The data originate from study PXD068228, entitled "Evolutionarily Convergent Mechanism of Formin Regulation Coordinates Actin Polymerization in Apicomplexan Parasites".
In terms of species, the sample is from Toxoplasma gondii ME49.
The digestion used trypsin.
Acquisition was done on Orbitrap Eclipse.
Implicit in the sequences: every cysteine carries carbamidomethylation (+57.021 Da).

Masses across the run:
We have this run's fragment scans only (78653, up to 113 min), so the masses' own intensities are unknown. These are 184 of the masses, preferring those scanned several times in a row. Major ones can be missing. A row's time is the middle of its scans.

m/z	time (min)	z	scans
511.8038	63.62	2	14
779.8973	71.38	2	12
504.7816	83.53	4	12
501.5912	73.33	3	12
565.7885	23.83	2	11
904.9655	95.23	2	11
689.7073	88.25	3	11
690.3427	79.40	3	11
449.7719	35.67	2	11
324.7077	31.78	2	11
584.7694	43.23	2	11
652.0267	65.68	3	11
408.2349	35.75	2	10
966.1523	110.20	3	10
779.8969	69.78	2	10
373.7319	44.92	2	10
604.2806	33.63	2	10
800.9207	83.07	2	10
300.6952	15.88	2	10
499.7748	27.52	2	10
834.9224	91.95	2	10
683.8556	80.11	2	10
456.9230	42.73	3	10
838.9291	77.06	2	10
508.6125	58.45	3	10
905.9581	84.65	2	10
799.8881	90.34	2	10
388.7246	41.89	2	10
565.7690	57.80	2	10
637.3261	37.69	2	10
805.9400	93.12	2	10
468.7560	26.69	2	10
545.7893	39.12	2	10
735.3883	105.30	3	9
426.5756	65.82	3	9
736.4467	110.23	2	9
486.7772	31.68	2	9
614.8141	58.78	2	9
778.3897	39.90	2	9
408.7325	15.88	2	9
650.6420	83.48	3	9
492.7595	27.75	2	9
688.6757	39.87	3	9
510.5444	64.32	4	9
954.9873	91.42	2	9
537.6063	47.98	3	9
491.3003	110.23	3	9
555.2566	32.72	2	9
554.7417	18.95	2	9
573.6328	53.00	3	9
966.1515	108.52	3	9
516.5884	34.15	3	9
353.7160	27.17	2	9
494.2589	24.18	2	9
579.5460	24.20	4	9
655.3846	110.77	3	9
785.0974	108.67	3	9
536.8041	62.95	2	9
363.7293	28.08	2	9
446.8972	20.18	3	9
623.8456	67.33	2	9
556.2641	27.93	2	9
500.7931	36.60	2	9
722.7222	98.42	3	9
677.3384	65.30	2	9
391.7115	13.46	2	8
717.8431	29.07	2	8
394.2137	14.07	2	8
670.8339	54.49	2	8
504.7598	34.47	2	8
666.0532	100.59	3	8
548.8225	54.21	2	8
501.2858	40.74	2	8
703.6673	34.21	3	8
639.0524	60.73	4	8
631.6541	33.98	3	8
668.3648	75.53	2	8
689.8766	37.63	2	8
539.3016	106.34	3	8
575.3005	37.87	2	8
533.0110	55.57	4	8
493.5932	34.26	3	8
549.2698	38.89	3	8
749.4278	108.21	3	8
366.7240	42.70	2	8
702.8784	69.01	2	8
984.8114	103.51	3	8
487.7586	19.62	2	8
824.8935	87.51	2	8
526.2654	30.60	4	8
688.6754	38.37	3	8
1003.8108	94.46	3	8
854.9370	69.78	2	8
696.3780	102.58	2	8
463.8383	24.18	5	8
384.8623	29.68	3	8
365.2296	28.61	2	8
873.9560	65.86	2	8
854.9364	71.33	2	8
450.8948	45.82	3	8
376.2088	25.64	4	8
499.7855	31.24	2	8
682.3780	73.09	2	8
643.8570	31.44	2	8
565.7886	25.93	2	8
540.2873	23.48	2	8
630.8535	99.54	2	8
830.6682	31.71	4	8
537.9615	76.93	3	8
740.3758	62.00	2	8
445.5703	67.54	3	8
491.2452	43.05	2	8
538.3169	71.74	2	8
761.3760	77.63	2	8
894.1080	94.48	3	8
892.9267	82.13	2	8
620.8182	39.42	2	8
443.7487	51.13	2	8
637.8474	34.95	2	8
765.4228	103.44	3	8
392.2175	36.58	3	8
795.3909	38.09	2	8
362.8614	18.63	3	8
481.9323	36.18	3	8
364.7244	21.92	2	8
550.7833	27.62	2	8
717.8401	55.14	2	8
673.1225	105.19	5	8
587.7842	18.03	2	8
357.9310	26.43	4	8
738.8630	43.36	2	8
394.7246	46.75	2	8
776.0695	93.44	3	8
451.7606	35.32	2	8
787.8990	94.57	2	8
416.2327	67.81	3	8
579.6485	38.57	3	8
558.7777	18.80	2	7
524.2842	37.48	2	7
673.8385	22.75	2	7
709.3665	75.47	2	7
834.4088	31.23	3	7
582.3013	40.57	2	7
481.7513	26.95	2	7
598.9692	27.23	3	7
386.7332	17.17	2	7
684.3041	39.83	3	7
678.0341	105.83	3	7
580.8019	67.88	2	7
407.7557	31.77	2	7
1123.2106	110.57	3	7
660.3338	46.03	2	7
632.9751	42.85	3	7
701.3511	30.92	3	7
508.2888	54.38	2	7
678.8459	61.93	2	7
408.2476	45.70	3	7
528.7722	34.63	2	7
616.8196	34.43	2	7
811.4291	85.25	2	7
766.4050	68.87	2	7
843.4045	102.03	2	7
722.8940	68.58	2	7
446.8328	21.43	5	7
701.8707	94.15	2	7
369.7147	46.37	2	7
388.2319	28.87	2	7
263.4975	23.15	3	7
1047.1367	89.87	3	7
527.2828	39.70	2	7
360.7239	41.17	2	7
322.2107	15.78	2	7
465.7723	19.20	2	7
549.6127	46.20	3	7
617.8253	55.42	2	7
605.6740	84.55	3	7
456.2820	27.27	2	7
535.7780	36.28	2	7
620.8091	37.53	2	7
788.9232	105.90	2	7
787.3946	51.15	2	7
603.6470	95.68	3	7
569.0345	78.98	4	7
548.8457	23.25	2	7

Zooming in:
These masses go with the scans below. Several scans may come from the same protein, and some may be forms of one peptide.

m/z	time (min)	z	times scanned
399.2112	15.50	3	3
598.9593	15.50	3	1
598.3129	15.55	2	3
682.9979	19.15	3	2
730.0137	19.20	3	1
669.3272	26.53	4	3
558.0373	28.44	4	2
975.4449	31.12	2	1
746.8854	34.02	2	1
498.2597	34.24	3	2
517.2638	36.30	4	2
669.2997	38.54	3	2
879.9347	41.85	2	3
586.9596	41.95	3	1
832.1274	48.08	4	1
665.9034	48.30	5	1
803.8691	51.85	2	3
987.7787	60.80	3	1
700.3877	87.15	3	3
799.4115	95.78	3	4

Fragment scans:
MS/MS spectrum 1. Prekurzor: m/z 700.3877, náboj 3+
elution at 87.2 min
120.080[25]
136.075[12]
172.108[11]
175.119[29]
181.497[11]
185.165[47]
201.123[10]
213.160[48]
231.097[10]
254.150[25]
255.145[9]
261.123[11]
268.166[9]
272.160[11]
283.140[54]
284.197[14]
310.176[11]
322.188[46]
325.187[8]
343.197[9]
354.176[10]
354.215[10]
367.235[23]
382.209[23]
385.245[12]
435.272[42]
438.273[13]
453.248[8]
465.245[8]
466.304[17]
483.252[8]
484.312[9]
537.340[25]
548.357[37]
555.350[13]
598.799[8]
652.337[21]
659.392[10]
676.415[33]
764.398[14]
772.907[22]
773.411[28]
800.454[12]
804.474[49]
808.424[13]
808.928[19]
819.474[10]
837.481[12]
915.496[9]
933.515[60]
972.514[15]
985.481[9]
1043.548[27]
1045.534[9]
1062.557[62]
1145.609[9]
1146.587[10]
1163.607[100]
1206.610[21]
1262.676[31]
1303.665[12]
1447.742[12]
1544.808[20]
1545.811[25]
Rank 1: VLATVAPGQVTEEQQLLFR, near certain
Source protein: GYF domain-containing protein (TGME49_298610, A0A125YK80)
Peak annotations: F immonium 120.080; y(1)+ 175.119; a(2)+ 185.165; internal TV 201.123; b(2)+ 213.160; internal TE 231.097; internal ATV-H2O 254.150; internal VAP 268.166; internal ATV 272.160; internal PGQ 283.140; b(3)+ 284.197; y(2)+ 322.188; internal VAPG 325.187; internal ATVA 343.197; internal APGQ 354.176; b(4)-H2O+ 367.235; internal PGQV 382.209; b(4)+ 385.245; y(3)+ 435.272; b(5)-H2O+ 466.304; b(5)+ 484.312; b(6)-H2O+ 537.340; y(4)+ 548.357; b(6)+ 555.350; y(5)-NH3+ 659.392; y(5)+ 676.415; y(13)-NH3++ 764.398; y(13)++ 772.907; y(13)++ isotope 773.411; y(6)+ 804.474; y(14)++ 808.424; y(14)++ isotope 808.928; b(9)-H2O+ 819.474; b(9)+ 837.481; y(7)+ 933.515; y(8)-NH3+ 1045.534; y(8)+ 1062.557; y(9)-NH3+ 1146.587; y(9)+ 1163.607; y(10)+ 1262.676; y(12)+ 1447.742; y(13)+ 1544.808; y(13)+ isotope 1545.811

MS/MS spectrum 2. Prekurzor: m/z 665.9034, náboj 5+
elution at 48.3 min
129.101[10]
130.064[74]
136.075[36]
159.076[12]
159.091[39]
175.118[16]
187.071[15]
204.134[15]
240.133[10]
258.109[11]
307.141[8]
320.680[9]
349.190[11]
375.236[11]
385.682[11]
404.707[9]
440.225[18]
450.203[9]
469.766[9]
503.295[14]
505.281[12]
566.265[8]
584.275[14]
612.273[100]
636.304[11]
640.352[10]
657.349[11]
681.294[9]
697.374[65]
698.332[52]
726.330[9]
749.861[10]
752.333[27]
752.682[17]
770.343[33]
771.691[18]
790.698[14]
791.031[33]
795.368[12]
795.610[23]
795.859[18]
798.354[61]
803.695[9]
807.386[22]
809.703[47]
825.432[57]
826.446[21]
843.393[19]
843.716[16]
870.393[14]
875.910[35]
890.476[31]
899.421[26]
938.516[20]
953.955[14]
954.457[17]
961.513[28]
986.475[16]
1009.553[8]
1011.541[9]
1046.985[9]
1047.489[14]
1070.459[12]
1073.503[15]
Rank 1: RPADGDWTGGGYGEGVHDSEGSEALQGHQSLR, near certain
Source protein: GYF domain-containing protein (TGME49_298610, A0A125YK80)
Peak annotations: Y immonium 136.075; internal TG 159.076; W immonium 159.091; y(1)+ 175.118; internal AD 187.071; y(5)++ 320.680; y(6)++ 349.190; y(3)+ 375.236; y(7)-NH3++ 404.707; b(4)+ 440.225; b(8)++ 450.203; y(8)++ 469.766; y(4)+ 503.295; y(9)++ 505.281; y(16)+++ 584.275; b(6)+ 612.273; y(18)+++ 636.304; y(5)+ 640.352; y(6)+ 697.374; y(20)+++ 698.332; y(14)++ 749.861; y(21)+++ 752.682; y(22)+++ 771.691; y(23)+++ 790.698; y(23)+++ isotope 791.031; b(7)+ 798.354; y(15)++ 807.386; y(24)+++ 809.703; y(7)+ 825.432; y(25)+++ 843.393; y(16)++ 875.910; y(8)+ 938.516; y(18)++ 953.955; y(18)++ isotope 954.457; y(9)+ 1009.553; y(20)++ 1046.985; y(20)++ isotope 1047.489; b(11)+ 1070.459

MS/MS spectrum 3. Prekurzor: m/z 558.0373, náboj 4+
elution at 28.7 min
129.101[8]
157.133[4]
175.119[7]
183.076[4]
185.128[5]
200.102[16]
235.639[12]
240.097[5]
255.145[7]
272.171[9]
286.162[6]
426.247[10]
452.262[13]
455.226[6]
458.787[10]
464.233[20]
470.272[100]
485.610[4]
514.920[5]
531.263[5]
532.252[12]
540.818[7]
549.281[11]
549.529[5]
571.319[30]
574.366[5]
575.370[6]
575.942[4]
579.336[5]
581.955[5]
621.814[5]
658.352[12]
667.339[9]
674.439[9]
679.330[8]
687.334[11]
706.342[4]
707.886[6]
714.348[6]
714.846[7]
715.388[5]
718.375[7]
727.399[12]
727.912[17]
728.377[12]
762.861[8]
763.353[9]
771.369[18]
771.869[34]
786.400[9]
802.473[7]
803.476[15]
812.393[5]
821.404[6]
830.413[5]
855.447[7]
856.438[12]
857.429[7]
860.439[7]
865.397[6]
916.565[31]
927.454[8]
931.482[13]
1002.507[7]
Rank 1: QPVHSPVGAKEEDANVTPTPR, very likely
Source protein: GYF domain-containing protein (TGME49_298610, A0A125YK80)
Peak annotations: y(1)+ 175.119; y(4)++ 235.639; y(2)-NH3+ 255.145; y(2)+ 272.171; y(5)++ 286.162; y(4)-H2O+ 452.262; y(4)+ 470.272; b(5)-H2O+ 531.263; b(5)-NH3+ 532.252; b(5)+ 549.281; y(5)+ 571.319; b(12)-NH3++ 621.814; b(13)-NH3++ 679.330; y(13)++ 714.348; b(14)-NH3++ 714.846; b(7)-H2O+ 727.399; b(7)-NH3+ 728.377; b(15)-H2O++ 771.369; b(15)-NH3++ 771.869; b(16)-NH3++ 821.404; b(9)-H2O+ 855.447; b(9)-NH3+ 856.438; y(19)++ 1002.507

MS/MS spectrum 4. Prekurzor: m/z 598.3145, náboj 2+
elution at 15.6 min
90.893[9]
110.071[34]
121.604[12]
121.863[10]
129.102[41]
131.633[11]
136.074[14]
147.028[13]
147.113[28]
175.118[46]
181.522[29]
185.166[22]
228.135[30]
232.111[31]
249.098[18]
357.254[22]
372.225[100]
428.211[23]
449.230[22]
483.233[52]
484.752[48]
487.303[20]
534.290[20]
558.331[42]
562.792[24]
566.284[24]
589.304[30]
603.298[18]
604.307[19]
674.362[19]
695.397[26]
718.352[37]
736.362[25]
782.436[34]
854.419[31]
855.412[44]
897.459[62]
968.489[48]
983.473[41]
Rank 1: AGVADSHAALQR, near certain
Source protein: GYF domain-containing protein (TGME49_298610, A0A125YK80)
Peak annotations: H immonium 110.071; y(1)+ 175.118; b(3)+ 228.135; y(8)++ 449.230; y(9)++ 484.752; y(4)+ 487.303; y(10)++ 534.290; y(5)+ 558.331; y(11)++ 562.792; precursor-H2O++ 589.304; y(6)+ 695.397; y(7)+ 782.436; y(8)+ 897.459; y(9)+ 968.489

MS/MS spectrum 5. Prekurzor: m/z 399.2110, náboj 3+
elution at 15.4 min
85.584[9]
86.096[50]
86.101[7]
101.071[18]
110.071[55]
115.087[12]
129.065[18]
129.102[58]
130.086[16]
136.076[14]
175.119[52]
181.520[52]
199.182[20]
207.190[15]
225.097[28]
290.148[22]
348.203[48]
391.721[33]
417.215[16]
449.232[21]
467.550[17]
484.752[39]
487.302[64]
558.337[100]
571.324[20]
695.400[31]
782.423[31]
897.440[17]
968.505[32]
The same neutral mass as scan 4, in a different charge state and at about the same time. Recurring here: scan 4's y(4)+, y(5)+, y(6)+, y(7)+, y(8)+, y(8)++, y(9)+ and y(9)++.
Rank 1: AGVADSHAALQR, near certain
Source protein: GYF domain-containing protein (TGME49_298610, A0A125YK80)
Peak annotations: L/I immonium 86.096; a(2)+ 101.071; H immonium 110.071; b(2)+ 129.065; y(1)+ 175.119; internal SH 225.097; y(6)++ 348.203; y(7)++ 391.721; y(8)++ 449.232; y(9)++ 484.752; y(4)+ 487.302; y(5)+ 558.337; y(6)+ 695.400; y(7)+ 782.423; y(8)+ 897.440; y(9)+ 968.505

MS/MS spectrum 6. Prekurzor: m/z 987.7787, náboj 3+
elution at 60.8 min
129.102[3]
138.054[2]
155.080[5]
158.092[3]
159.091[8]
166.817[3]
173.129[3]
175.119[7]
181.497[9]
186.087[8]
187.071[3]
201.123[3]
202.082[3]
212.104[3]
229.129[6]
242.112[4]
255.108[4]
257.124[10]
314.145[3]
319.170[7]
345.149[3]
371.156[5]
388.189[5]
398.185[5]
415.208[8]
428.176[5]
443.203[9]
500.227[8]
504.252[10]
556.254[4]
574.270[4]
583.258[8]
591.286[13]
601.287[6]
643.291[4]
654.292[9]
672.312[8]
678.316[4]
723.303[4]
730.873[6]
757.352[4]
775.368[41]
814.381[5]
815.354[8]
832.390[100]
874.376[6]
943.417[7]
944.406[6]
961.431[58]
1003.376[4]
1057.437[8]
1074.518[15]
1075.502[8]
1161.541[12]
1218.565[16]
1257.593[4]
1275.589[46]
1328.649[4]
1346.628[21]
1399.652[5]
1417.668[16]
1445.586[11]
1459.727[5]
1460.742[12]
Rank 1: AGGAWGTASDGSGPSGEVAAGGSLEGPSSGGASGR, near certain
Source protein: GYF domain-containing protein (TGME49_298610, A0A125YK80)
Peak annotations: internal GP 155.080; a(3)+ 158.092; W immonium 159.091; internal SL-CO 173.129; y(1)+ 175.119; b(3)+ 186.087; internal GE 187.071; internal SL 201.123; internal GSG 202.082; a(4)+ 229.129; internal SGP 242.112; b(4)+ 257.124; y(3)+ 319.170; internal PSGE 371.156; y(9)++ 388.189; a(5)+ 415.208; b(5)+ 443.203; b(6)+ 500.227; y(6)+ 504.252; b(7)-H2O+ 583.258; y(7)+ 591.286; b(8)-H2O+ 654.292; b(8)+ 672.312; y(8)+ 678.316; y(9)-H2O+ 757.352; y(9)+ 775.368; y(10)-H2O+ 814.381; y(10)-NH3+ 815.354; y(10)+ 832.390; b(10)+ 874.376; y(11)-H2O+ 943.417; y(11)-NH3+ 944.406; y(11)+ 961.431; b(13)-H2O+ 1057.437; y(12)+ 1074.518; y(13)+ 1161.541; y(14)+ 1218.565; y(15)-H2O+ 1257.593; y(15)+ 1275.589; y(16)+ 1346.628; y(17)-H2O+ 1399.652; y(17)+ 1417.668; b(17)+ 1445.586

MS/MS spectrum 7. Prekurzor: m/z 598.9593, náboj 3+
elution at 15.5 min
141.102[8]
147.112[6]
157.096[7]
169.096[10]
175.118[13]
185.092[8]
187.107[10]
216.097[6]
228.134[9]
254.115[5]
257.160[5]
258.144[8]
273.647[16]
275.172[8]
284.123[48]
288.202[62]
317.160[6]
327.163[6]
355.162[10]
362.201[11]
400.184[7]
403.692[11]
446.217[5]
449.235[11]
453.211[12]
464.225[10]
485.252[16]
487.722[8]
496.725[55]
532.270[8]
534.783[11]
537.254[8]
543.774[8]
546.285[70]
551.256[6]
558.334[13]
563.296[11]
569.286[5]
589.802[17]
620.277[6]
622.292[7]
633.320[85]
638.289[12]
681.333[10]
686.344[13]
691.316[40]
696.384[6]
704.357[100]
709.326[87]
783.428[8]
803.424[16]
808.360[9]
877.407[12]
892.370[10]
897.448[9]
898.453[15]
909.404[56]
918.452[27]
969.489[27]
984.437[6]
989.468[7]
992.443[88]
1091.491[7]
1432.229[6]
Rank 1: SPAAHSSAPADVASPSSQK, near certain
Source protein: GYF domain-containing protein (TGME49_298610, A0A125YK80)
Peak annotations: internal PA-CO 141.102; y(1)+ 147.112; a(2)+ 157.096; internal PA 169.096; b(2)+ 185.092; internal SQ 216.097; a(3)+ 228.134; y(2)-H2O+ 257.160; y(2)-NH3+ 258.144; y(5)++ 273.647; y(2)+ 275.172; internal PAD 284.123; y(6)++ 317.160; b(4)+ 327.163; b(8)++ 355.162; y(3)+ 362.201; internal PSSQ 400.184; b(9)++ 403.692; b(5)-H2O+ 446.217; y(4)+ 449.235; b(5)+ 464.225; b(11)-H2O++ 487.722; b(11)++ 496.725; b(12)-H2O++ 537.254; y(11)++ 543.774; y(5)+ 546.285; b(6)+ 551.256; b(7)-H2O+ 620.277; y(6)+ 633.320; b(7)+ 638.289; a(8)+ 681.333; y(7)-H2O+ 686.344; b(8)-H2O+ 691.316; y(7)+ 704.357; b(8)+ 709.326; y(8)+ 803.424; b(10)+ 877.407; y(9)+ 918.452; b(11)+ 992.443

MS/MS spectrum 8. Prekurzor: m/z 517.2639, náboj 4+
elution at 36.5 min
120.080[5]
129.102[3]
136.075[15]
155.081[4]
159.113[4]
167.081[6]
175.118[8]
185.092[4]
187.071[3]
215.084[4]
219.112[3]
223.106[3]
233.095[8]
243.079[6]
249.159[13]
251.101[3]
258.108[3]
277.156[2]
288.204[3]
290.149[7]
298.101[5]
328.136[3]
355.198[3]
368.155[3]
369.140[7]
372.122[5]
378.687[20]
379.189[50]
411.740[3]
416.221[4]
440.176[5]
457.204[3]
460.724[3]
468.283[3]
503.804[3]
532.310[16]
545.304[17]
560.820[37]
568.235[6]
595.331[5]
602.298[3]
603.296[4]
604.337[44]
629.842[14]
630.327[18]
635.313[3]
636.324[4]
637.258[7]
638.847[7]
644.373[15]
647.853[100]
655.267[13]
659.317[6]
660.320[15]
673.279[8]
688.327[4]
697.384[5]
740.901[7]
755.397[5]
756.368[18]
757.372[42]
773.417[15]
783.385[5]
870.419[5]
Rank 1: QADAAESVSSGGALLHRPGSR, near certain
Source protein: GYF domain-containing protein (TGME49_298610, A0A125YK80)
Peak annotations: internal PG 155.081; y(1)+ 175.118; internal AD 187.071; internal ADA 258.108; b(3)-NH3+ 298.101; y(6)++ 355.198; b(4)-H2O+ 368.155; b(4)-NH3+ 369.140; y(7)++ 411.740; y(4)+ 416.221; b(5)-NH3+ 440.176; b(5)+ 457.204; y(8)++ 468.283; y(9)++ 503.804; y(10)++ 532.310; y(11)++ 560.820; b(6)-H2O+ 568.235; y(12)-H2O++ 595.331; b(19)+++ 602.298; y(12)++ 604.337; y(13)-H2O++ 638.847; y(13)++ 647.853; b(7)-H2O+ 655.267; b(7)+ 673.279; y(14)++ 697.384; y(15)++ 740.901

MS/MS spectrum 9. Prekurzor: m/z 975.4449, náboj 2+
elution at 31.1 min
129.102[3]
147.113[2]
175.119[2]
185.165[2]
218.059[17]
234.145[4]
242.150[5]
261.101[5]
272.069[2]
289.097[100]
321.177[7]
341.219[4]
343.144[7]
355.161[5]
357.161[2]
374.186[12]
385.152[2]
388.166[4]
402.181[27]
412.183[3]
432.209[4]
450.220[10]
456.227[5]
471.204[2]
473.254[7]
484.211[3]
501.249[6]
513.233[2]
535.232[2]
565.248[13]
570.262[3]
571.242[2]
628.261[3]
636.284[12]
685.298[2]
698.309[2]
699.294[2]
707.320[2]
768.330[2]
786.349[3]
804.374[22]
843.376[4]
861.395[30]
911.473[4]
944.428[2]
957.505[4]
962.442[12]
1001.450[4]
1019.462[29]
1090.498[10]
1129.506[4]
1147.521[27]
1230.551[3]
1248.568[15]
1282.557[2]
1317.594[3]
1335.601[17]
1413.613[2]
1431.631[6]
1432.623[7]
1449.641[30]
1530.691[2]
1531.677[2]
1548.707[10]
Rank 1: CGALVNSTGAGTGPAADESSK, near certain
Source protein: GYF domain-containing protein (TGME49_298610, A0A125YK80)
Peak annotations: y(1)-H2O+ 129.102; y(1)+ 147.113; b(2)+ 218.059; y(2)+ 234.145; internal GAL 242.150; a(3)+ 261.101; b(3)+ 289.097; y(3)+ 321.177; internal GALV 341.219; internal PAAD 355.161; a(4)+ 374.186; b(4)+ 402.181; y(4)-H2O+ 432.209; y(4)+ 450.220; a(5)+ 473.254; b(5)+ 501.249; y(5)+ 565.248; y(6)+ 636.284; b(7)-NH3+ 685.298; y(7)+ 707.320; b(8)-NH3+ 786.349; y(8)+ 804.374; y(9)+ 861.395; y(10)-H2O+ 944.428; y(10)+ 962.442; y(11)-H2O+ 1001.450; y(11)+ 1019.462; y(12)+ 1090.498; y(13)+ 1147.521; y(14)-H2O+ 1230.551; y(14)+ 1248.568; y(15)-H2O+ 1317.594; y(15)+ 1335.601; y(16)-H2O+ 1431.631; y(16)-NH3+ 1432.623; y(16)+ 1449.641; y(17)-H2O+ 1530.691; y(17)-NH3+ 1531.677; y(17)+ 1548.707

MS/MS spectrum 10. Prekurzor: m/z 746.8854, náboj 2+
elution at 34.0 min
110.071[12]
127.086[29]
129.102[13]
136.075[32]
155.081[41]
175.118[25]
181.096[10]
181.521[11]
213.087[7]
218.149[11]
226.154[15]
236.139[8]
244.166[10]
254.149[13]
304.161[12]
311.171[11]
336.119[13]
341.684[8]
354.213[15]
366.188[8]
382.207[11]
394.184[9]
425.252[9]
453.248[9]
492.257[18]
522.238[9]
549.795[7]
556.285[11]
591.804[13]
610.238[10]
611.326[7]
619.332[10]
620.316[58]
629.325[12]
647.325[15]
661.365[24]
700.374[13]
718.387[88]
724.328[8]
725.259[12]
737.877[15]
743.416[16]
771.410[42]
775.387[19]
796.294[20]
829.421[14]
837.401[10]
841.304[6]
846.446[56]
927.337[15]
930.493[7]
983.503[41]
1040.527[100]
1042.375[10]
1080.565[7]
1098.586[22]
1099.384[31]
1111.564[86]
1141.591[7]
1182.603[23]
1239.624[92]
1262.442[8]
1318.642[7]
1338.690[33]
Rank 1: GPVGAAGHQGPFLER, near certain
Source protein: GYF domain-containing protein (TGME49_298610, A0A125YK80)
Peak annotations: H immonium 110.071; a(2)+ 127.086; b(2)+ 155.081; y(1)+ 175.118; a(3)+ 226.154; b(3)-H2O+ 236.139; b(3)+ 254.149; y(2)+ 304.161; b(4)+ 311.171; a(5)+ 354.213; b(5)+ 382.207; internal AGHQ 394.184; a(6)+ 425.252; b(6)+ 453.248; y(8)++ 492.257; y(10)++ 556.285; y(11)++ 591.804; a(8)+ 619.332; y(12)++ 620.316; b(8)+ 647.325; y(5)+ 661.365; y(6)-H2O+ 700.374; y(6)+ 718.387; precursor-H2O++ 737.877; b(9)+ 775.387; y(7)-NH3+ 829.421; y(7)+ 846.446; y(8)+ 983.503; y(9)+ 1040.527; y(10)+ 1111.564; y(11)+ 1182.603; y(12)+ 1239.624; b(14)+ 1318.642; y(13)+ 1338.690

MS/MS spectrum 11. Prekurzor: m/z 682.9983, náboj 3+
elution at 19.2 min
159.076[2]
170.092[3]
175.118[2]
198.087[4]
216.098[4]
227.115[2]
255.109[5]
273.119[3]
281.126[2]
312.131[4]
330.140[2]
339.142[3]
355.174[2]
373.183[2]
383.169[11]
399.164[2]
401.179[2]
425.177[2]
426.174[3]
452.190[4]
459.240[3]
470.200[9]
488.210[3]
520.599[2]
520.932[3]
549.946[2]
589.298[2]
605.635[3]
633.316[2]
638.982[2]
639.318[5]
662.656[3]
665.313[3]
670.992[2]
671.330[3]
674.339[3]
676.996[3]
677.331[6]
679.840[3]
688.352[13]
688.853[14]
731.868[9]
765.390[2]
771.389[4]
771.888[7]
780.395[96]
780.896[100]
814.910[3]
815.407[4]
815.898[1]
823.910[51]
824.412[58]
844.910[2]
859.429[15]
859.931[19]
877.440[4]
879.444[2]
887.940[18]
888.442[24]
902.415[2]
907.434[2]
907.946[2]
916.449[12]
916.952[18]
Rank 1: GGTGGASPSPTGSRPSLGSSSSR, very likely
Source protein: GYF domain-containing protein (TGME49_298610, A0A125YK80)
Peak annotations: internal GT 159.076; y(1)+ 175.118; b(3)-H2O+ 198.087; b(3)+ 216.098; b(4)-H2O+ 255.109; b(4)+ 273.119; b(5)-H2O+ 312.131; b(5)+ 330.140; a(6)+ 373.183; b(6)-H2O+ 383.169; b(6)+ 401.179; b(7)-H2O+ 470.200; b(7)+ 488.210; y(12)++ 589.298; precursor-H2O+++ 676.996; precursor-NH3+++ 677.331; y(14)-NH3++ 679.840; y(14)++ 688.352; y(14)++ isotope 688.853; y(15)++ 731.868; y(16)-H2O++ 771.389; y(16)-NH3++ 771.888; y(17)-H2O++ 814.910; y(17)-H2O++ isotope 815.407; y(17)++ 823.910; y(17)++ isotope 824.412; y(18)++ 859.429; y(18)++ isotope 859.931; y(9)+ 877.440; y(19)++ 887.940; y(19)++ isotope 888.442; y(20)++ 916.449; y(20)++ isotope 916.952

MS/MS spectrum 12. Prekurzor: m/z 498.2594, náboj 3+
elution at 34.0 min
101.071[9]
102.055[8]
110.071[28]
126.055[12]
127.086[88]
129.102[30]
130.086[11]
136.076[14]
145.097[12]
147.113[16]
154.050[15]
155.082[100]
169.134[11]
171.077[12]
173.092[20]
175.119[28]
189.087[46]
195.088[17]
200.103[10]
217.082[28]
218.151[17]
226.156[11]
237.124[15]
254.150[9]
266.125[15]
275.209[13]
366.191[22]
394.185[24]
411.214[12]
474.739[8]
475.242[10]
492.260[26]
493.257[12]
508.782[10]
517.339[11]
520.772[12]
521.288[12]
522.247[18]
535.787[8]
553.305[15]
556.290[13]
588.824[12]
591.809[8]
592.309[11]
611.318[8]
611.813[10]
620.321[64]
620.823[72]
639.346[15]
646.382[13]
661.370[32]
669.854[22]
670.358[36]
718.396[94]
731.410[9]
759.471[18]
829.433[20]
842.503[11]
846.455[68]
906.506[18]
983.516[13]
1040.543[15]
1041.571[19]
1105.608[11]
The same neutral mass as scan 10, at another charge and at about the same time. The peaks in common include scan 10's y(6)+, y(7)+, y(8)+, y(8)++, y(9)+, y(10)++, y(11)++ and y(12)++.
Rank 1: GPVGAAGHQGPFLER, near certain
Source protein: GYF domain-containing protein (TGME49_298610, A0A125YK80)
Peak annotations: Q immonium 101.071; E immonium 102.055; H immonium 110.071; a(2)+ 127.086; b(2)+ 155.082; y(1)+ 175.119; internal GH 195.088; internal GAA 200.103; a(3)+ 226.156; b(3)+ 254.150; internal HQ 266.125; internal AGHQ 394.185; y(8)++ 492.260; y(9)++ 520.772; y(10)++ 556.290; y(11)++ 591.809; y(11)++ isotope 592.309; y(12)-H2O++ 611.318; y(12)-NH3++ 611.813; y(12)++ 620.321; y(12)++ isotope 620.823; y(5)+ 661.370; y(13)++ 669.854; y(13)++ isotope 670.358; y(6)+ 718.396; y(7)-NH3+ 829.433; y(7)+ 846.455; y(8)+ 983.516; y(9)+ 1040.543
Likely interfering peptide: SETAAQM[Oxidation]LEEIKK (3+), giving y(1)+ 147.113; b(2)+ 217.082; y(2)+ 275.209; y(4)+ 517.339; y(5)+ 646.382; y(6)+ 759.471; y(7)+ 906.506; y(9)+ 1105.608

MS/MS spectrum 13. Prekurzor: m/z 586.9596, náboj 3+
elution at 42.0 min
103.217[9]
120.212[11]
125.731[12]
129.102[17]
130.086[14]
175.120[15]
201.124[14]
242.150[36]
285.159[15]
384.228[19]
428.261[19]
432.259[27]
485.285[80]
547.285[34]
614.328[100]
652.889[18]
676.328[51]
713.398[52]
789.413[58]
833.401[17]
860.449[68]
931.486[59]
Rank 1: GTSEGAAASGGSLVEGPGVR, very likely
Source protein: GYF domain-containing protein (TGME49_298610, A0A125YK80)
Peak annotations: y(1)+ 175.120; y(4)+ 428.261; y(5)+ 485.285; y(6)+ 614.328; y(7)+ 713.398

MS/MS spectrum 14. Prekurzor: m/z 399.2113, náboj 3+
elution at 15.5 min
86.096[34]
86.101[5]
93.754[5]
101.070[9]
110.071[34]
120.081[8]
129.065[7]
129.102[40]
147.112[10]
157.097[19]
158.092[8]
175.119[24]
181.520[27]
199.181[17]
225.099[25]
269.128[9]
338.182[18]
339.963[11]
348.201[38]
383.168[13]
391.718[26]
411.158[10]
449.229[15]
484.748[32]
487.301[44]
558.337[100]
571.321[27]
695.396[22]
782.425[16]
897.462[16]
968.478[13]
Same precursor as scan 5 and at about the same time. Recurring here: that scan's y(4)+, y(5)+, y(6)+, y(6)++, y(7)+, y(7)++, y(8)++ and y(9)++.
Rank 1: AGVADSHAALQR, near certain
Source protein: GYF domain-containing protein (TGME49_298610, A0A125YK80)
Peak annotations: L/I immonium 86.096; a(2)+ 101.070; H immonium 110.071; b(2)+ 129.065; internal GV-CO 129.102; internal GV 157.097; y(1)-NH3+ 158.092; y(1)+ 175.119; internal SH 225.099; y(6)++ 348.201; y(7)++ 391.718; y(8)++ 449.229; y(9)++ 484.748; y(4)+ 487.301; y(5)+ 558.337; y(6)+ 695.396; y(7)+ 782.425; y(8)+ 897.462; y(9)+ 968.478

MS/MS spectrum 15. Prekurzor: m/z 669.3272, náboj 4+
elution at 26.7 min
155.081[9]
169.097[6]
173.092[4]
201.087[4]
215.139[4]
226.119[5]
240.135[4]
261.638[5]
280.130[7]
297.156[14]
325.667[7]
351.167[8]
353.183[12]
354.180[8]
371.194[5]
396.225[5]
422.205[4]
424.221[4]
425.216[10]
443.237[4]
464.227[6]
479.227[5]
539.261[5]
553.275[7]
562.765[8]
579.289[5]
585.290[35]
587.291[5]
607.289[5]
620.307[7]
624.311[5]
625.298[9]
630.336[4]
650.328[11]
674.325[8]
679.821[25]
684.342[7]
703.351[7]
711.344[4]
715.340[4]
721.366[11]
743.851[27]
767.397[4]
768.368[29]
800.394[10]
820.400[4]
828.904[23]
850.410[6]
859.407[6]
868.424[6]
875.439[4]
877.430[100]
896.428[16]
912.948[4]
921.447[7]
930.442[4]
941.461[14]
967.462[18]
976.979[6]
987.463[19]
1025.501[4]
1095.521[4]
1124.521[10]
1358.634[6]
Rank 1: EAPAAGAGPAGAPGLGAPHHGAGQSGSGGPGR, near certain
Source protein: GYF domain-containing protein (TGME49_298610, A0A125YK80)
Peak annotations: internal GP 155.081; internal AP 169.097; a(2)+ 173.092; b(2)+ 201.087; internal AGP 226.119; internal APA 240.135; b(3)-H2O+ 280.130; internal PAAG 297.156; b(4)-H2O+ 351.167; internal PGLGA 396.225; b(5)-H2O+ 422.205; internal PAAGAG 425.216; y(5)+ 443.237; b(6)-H2O+ 479.227; y(13)++ 562.765; y(20)+++ 585.290; y(7)+ 587.291; b(8)-H2O+ 607.289; b(8)+ 625.298; y(8)+ 674.325; y(15)++ 679.821; y(16)++ 715.340; y(17)++ 743.851; y(18)++ 800.394; y(19)++ 828.904; b(11)+ 850.410; y(10)+ 859.407; y(20)-H2O++ 868.424; y(20)++ 877.430; y(21)++ 912.948; b(12)+ 921.447; y(11)+ 930.442; y(22)++ 941.461; y(23)++ 976.979; y(12)+ 987.463; y(24)++ 1025.501; y(13)+ 1124.521; y(15)+ 1358.634

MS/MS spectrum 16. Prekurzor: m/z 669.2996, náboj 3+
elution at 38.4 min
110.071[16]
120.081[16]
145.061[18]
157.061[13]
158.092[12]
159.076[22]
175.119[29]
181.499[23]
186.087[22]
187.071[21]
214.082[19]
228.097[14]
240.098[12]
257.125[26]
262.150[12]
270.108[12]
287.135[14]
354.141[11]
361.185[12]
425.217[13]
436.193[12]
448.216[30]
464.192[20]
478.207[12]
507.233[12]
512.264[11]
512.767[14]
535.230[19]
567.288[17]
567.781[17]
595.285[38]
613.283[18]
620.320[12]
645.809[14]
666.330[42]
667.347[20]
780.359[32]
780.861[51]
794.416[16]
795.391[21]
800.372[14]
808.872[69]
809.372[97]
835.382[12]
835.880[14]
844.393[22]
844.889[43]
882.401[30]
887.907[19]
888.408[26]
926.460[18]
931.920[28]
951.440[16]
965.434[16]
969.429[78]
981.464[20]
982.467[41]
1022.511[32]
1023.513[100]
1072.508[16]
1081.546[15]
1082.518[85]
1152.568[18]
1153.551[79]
Rank 1: GSSSAGPDGHALSSEAFSGER, near certain
Source protein: GYF domain-containing protein (TGME49_298610, A0A125YK80)
Peak annotations: H immonium 110.071; F immonium 120.081; b(2)+ 145.061; y(1)-NH3+ 158.092; internal SA 159.076; y(1)+ 175.119; internal GE 187.071; b(3)-H2O+ 214.082; internal GPD 270.108; y(2)-NH3+ 287.135; y(3)+ 361.185; y(4)+ 448.216; internal PDGHA 478.207; y(5)+ 595.285; y(12)++ 645.809; y(6)+ 666.330; y(15)++ 780.359; y(15)++ isotope 780.861; y(16)++ 808.872; y(16)++ isotope 809.372; y(17)-H2O++ 835.382; y(17)-NH3++ 835.880; y(17)++ 844.393; y(17)++ isotope 844.889; y(8)+ 882.401; y(18)++ 887.907; y(18)++ isotope 888.408; y(9)+ 969.429; y(10)+ 1082.518; y(11)+ 1153.551

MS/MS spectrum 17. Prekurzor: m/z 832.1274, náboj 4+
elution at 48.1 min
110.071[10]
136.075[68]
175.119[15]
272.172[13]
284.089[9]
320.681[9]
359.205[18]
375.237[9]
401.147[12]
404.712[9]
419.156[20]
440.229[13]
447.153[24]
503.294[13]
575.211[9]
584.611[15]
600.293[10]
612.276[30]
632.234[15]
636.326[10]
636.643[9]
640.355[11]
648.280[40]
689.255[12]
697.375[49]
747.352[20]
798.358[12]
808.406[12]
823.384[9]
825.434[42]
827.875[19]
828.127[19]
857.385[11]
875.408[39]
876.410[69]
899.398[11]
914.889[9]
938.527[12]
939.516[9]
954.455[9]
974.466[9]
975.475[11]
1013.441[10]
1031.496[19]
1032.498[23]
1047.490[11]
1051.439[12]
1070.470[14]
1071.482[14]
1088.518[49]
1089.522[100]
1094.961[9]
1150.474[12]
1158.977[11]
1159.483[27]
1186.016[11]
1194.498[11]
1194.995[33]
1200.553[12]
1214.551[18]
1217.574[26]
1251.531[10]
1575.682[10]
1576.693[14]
Same neutral mass as scan 2, in a different charge state and at about the same time. Shared peaks include that scan's y(1)+, y(3)+, y(4)+, y(5)+, y(5)++, y(6)+, y(7)+ and y(8)+.
Rank 1: RPADGDWTGGGYGEGVHDSEGSEALQGHQSLR, very likely
Source protein: GYF domain-containing protein (TGME49_298610, A0A125YK80)
Peak annotations: H immonium 110.071; Y immonium 136.075; y(1)+ 175.119; y(5)++ 320.681; y(3)+ 375.237; y(7)-NH3++ 404.712; b(4)+ 440.229; y(4)+ 503.294; b(6)+ 612.276; y(5)+ 640.355; y(6)+ 697.375; b(7)+ 798.358; y(7)-NH3+ 808.406; y(7)+ 825.434; precursor-NH3++++ 827.875; precursor-NH3++++ isotope 828.127; b(8)+ 899.398; y(8)+ 938.527; b(10)+ 1013.441; b(11)+ 1070.470; b(11)+ isotope 1071.482; b(23)-NH3++ 1150.474; b(23)++ 1158.977; b(23)++ isotope 1159.483; b(24)++ 1194.498; b(16)+ 1575.682; y(31)-NH3++ 1576.693

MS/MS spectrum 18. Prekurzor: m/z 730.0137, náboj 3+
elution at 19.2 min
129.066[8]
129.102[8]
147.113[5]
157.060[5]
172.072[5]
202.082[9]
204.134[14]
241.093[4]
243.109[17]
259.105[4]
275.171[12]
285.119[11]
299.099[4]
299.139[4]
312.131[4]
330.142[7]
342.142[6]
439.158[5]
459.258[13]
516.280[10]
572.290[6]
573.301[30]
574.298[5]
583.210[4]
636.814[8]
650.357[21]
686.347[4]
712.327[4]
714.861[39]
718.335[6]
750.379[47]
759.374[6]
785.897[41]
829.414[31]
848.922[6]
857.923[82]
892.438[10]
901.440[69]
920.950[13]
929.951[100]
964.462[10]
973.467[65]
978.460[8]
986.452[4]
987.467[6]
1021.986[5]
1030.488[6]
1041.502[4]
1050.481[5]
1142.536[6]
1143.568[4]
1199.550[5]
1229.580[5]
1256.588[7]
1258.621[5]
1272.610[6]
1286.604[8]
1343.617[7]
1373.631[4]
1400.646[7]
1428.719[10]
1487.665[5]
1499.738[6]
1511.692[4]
Rank 1: AGNSGSGSAAGVEREEGVGGPSAGK, near certain
Source protein: GYF domain-containing protein (TGME49_298610, A0A125YK80)
Peak annotations: b(2)+ 129.066; y(1)-H2O+ 129.102; y(1)+ 147.113; internal GN 172.072; internal NS 202.082; y(2)+ 204.134; internal GNS-H2O 241.093; b(3)+ 243.109; internal GNS 259.105; y(3)+ 275.171; b(4)-H2O+ 312.131; b(4)+ 330.142; y(5)+ 459.258; y(6)+ 516.280; y(12)++ 572.290; y(7)+ 573.301; y(13)++ 636.814; y(14)++ 686.347; y(15)++ 714.861; y(16)++ 750.379; y(17)++ 785.897; y(18)++ 829.414; y(19)-H2O++ 848.922; y(19)++ 857.923; y(20)-H2O++ 892.438; y(20)++ 901.440; y(21)-H2O++ 920.950; y(21)++ 929.951; y(22)-H2O++ 964.462; y(22)++ 973.467; y(11)+ 987.467; y(23)-NH3++ 1021.986; y(23)++ 1030.488; y(24)-NH3++ 1050.481; y(12)+ 1143.568; y(13)+ 1272.610; y(15)+ 1428.719; y(16)+ 1499.738

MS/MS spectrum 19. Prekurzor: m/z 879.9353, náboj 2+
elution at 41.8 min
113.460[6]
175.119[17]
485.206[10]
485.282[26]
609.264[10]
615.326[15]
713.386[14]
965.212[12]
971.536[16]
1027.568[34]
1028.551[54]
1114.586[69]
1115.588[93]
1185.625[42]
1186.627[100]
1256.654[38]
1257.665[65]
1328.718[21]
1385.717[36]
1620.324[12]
Same neutral mass as scan 13, in a different charge state and at about the same time. Recurring here: that scan's y(1)+, y(5)+ and y(7)+.
Rank 1: GTSEGAAASGGSLVEGPGVR, very likely
Source protein: GYF domain-containing protein (TGME49_298610, A0A125YK80)
Peak annotations: y(1)+ 175.119; b(6)-H2O+ 485.206; y(5)+ 485.282; y(7)+ 713.386; y(11)+ 1027.568; y(12)+ 1114.586; y(12)+ isotope 1115.588; y(13)+ 1185.625; y(14)+ 1256.654

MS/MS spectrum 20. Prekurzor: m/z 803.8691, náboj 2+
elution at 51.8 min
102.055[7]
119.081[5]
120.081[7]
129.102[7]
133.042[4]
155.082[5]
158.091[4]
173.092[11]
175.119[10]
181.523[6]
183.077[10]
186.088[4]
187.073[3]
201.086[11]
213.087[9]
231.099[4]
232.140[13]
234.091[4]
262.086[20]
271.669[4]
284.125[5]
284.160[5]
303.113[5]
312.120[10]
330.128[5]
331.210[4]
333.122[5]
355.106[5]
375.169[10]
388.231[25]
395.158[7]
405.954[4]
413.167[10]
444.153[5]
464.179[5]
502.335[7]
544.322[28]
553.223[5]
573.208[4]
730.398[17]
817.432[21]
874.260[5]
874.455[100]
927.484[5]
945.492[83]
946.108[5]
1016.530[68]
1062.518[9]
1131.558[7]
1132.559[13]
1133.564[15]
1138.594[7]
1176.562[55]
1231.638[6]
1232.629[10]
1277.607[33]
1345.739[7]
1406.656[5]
Rank 1: EAETCAAGSWGVGVGR, near certain
Source protein: GYF domain-containing protein (TGME49_298610, A0A125YK80)
Peak annotations: a(1)+ 102.055; C(cam) immonium 133.042; y(1)-NH3+ 158.091; a(2)+ 173.092; y(1)+ 175.119; b(2)-H2O+ 183.077; b(2)+ 201.086; internal ET-H2O 213.087; internal ET 231.099; y(2)+ 232.140; internal TC-CO 234.091; internal TC 262.086; internal CAA 303.113; b(3)-H2O+ 312.120; b(3)+ 330.128; y(3)+ 331.210; internal TCA 333.122; y(4)+ 388.231; b(4)-H2O+ 413.167; y(6)+ 544.322; y(7)+ 730.398; y(8)+ 817.432; y(9)+ 874.455; y(10)-H2O+ 927.484; y(10)+ 945.492; y(11)+ 1016.530; y(12)+ 1176.562; y(13)+ 1277.607; y(14)+ 1406.656

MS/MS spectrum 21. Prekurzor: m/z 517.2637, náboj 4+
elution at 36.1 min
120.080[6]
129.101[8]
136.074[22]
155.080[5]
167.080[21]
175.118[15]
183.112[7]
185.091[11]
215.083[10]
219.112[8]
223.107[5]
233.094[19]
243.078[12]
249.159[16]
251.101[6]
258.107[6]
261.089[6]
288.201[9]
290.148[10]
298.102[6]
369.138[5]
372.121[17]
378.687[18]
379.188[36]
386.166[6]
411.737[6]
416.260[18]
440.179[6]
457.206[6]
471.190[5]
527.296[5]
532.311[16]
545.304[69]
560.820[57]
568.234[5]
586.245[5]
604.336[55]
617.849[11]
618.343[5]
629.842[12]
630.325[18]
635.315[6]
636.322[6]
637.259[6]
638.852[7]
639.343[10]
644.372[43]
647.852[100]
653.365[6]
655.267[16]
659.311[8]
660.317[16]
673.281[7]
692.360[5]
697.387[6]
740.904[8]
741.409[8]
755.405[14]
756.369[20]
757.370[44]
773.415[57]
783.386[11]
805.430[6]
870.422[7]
Same precursor as scan 8 and at about the same time. The peaks in common include that scan's y(1)+, y(7)++, y(10)++, y(11)++, y(12)++, y(13)++, y(14)++ and y(15)++.
Rank 1: QADAAESVSSGGALLHRPGSR, near certain
Source protein: GYF domain-containing protein (TGME49_298610, A0A125YK80)
Peak annotations: y(1)+ 175.118; internal ADA 258.107; b(3)-NH3+ 298.102; b(4)-NH3+ 369.138; b(4)+ 386.166; y(7)++ 411.737; b(5)-NH3+ 440.179; b(5)+ 457.206; y(10)++ 532.311; y(11)++ 560.820; b(6)-H2O+ 568.234; b(6)+ 586.245; y(12)++ 604.336; y(13)-H2O++ 638.852; y(13)-NH3++ 639.343; y(13)++ 647.852; b(7)-H2O+ 655.267; b(7)+ 673.281; y(6)-NH3+ 692.360; y(14)++ 697.387; y(15)++ 740.904; y(15)++ isotope 741.409; y(16)++ 805.430

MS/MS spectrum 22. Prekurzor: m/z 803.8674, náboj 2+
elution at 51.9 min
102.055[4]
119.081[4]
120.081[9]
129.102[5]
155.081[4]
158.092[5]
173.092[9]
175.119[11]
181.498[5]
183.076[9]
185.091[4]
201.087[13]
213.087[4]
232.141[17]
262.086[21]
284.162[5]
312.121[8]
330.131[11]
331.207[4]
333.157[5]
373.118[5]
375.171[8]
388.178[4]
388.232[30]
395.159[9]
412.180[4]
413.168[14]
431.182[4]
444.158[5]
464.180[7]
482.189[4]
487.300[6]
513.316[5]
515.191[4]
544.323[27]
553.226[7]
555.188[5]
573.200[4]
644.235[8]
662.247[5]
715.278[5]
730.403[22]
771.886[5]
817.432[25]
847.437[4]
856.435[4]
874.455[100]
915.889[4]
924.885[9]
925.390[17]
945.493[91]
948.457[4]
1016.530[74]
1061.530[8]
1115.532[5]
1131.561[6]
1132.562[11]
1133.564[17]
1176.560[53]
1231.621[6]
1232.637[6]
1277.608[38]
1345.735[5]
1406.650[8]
The same precursor as scan 20 and at about the same time. Recurring here: scan 20's y(7)+, y(8)+, y(9)+, y(10)+, y(11)+, y(12)+, y(13)+ and y(14)+.
Rank 1: EAETCAAGSWGVGVGR, near certain
Source protein: GYF domain-containing protein (TGME49_298610, A0A125YK80)
Peak annotations: a(1)+ 102.055; y(1)-NH3+ 158.092; a(2)+ 173.092; y(1)+ 175.119; b(2)-H2O+ 183.076; b(2)+ 201.087; y(2)+ 232.141; internal TC 262.086; b(3)-H2O+ 312.121; b(3)+ 330.131; y(3)+ 331.207; y(4)+ 388.232; b(4)-H2O+ 413.168; b(4)+ 431.182; y(5)+ 487.300; y(6)+ 544.323; b(5)-H2O+ 573.200; b(6)-H2O+ 644.235; b(6)+ 662.247; b(7)-H2O+ 715.278; y(7)+ 730.403; y(8)+ 817.432; y(9)+ 874.455; y(10)+ 945.493; y(11)+ 1016.530; y(12)+ 1176.560; y(13)+ 1277.608; y(14)+ 1406.650

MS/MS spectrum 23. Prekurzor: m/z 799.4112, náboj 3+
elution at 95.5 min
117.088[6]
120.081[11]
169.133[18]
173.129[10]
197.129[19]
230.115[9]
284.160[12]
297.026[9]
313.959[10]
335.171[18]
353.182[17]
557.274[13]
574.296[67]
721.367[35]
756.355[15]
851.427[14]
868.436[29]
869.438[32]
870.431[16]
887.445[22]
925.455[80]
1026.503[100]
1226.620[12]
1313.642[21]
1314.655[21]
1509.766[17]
Rank 1: QTAPTTSSIPVSSLTGFFPGASSR, very likely
Source protein: GYF domain-containing protein (TGME49_298610, A0A125YK80)
Peak annotations: F immonium 120.081; internal PV-CO 169.133; internal PV 197.129; b(2)+ 230.115; internal PVS 284.160; y(6)-NH3+ 557.274; y(6)+ 574.296; y(7)+ 721.367; b(8)-H2O+ 756.355; y(8)+ 868.436; b(9)-H2O+ 869.438; b(9)-NH3+ 870.431; b(9)+ 887.445; y(9)+ 925.455; y(10)+ 1026.503; y(12)+ 1226.620; y(13)+ 1313.642; y(13)+ isotope 1314.655; y(15)+ 1509.766

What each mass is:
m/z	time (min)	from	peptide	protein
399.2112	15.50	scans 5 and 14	AGVADSHAALQR	GYF domain-containing protein (A0A125YK80)
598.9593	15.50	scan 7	SPAAHSSAPADVASPSSQK	GYF domain-containing protein (A0A125YK80)
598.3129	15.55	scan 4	AGVADSHAALQR	GYF domain-containing protein (A0A125YK80)
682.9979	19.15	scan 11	GGTGGASPSPTGSRPSLGSSSSR	GYF domain-containing protein (A0A125YK80)
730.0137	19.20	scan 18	AGNSGSGSAAGVEREEGVGGPSAGK	GYF domain-containing protein (A0A125YK80)
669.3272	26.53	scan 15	EAPAAGAGPAGAPGLGAPHHGAGQSGSGGPGR	GYF domain-containing protein (A0A125YK80)
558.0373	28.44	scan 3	QPVHSPVGAKEEDANVTPTPR	GYF domain-containing protein (A0A125YK80)
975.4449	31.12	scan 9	CGALVNSTGAGTGPAADESSK	GYF domain-containing protein (A0A125YK80)
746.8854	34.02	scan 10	GPVGAAGHQGPFLER	GYF domain-containing protein (A0A125YK80)
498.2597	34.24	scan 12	GPVGAAGHQGPFLER	GYF domain-containing protein (A0A125YK80)
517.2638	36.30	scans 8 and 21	QADAAESVSSGGALLHRPGSR	GYF domain-containing protein (A0A125YK80)
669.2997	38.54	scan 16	GSSSAGPDGHALSSEAFSGER	GYF domain-containing protein (A0A125YK80)
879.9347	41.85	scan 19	GTSEGAAASGGSLVEGPGVR	GYF domain-containing protein (A0A125YK80)
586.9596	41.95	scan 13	GTSEGAAASGGSLVEGPGVR	GYF domain-containing protein (A0A125YK80)
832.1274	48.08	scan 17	RPADGDWTGGGYGEGVHDSEGSEALQGHQSLR	GYF domain-containing protein (A0A125YK80)
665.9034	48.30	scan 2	RPADGDWTGGGYGEGVHDSEGSEALQGHQSLR	GYF domain-containing protein (A0A125YK80)
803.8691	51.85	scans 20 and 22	EAETCAAGSWGVGVGR	GYF domain-containing protein (A0A125YK80)
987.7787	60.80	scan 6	AGGAWGTASDGSGPSGEVAAGGSLEGPSSGGASGR	GYF domain-containing protein (A0A125YK80)
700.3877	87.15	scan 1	VLATVAPGQVTEEQQLLFR	GYF domain-containing protein (A0A125YK80)
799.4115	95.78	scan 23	QTAPTTSSIPVSSLTGFFPGASSR	GYF domain-containing protein (A0A125YK80)

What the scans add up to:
- Scans 1, 2, 3, 4, 5, 6, 7, 8, 9, 10, 11, 12, 13, 14, 15, 16, 17, 18, 19, 20, 21, 22 and 23: 16 peptides of GYF domain-containing protein (TGME49_298610, A0A125YK80). These scans cover residues 85-103, 136-171, 195-229, 232-254, 276-320, 348-366, 371-402, 405-436, 584-604, 614-634, 640-660, 692-706, 713-728 and 759-779 of its 2331 residues.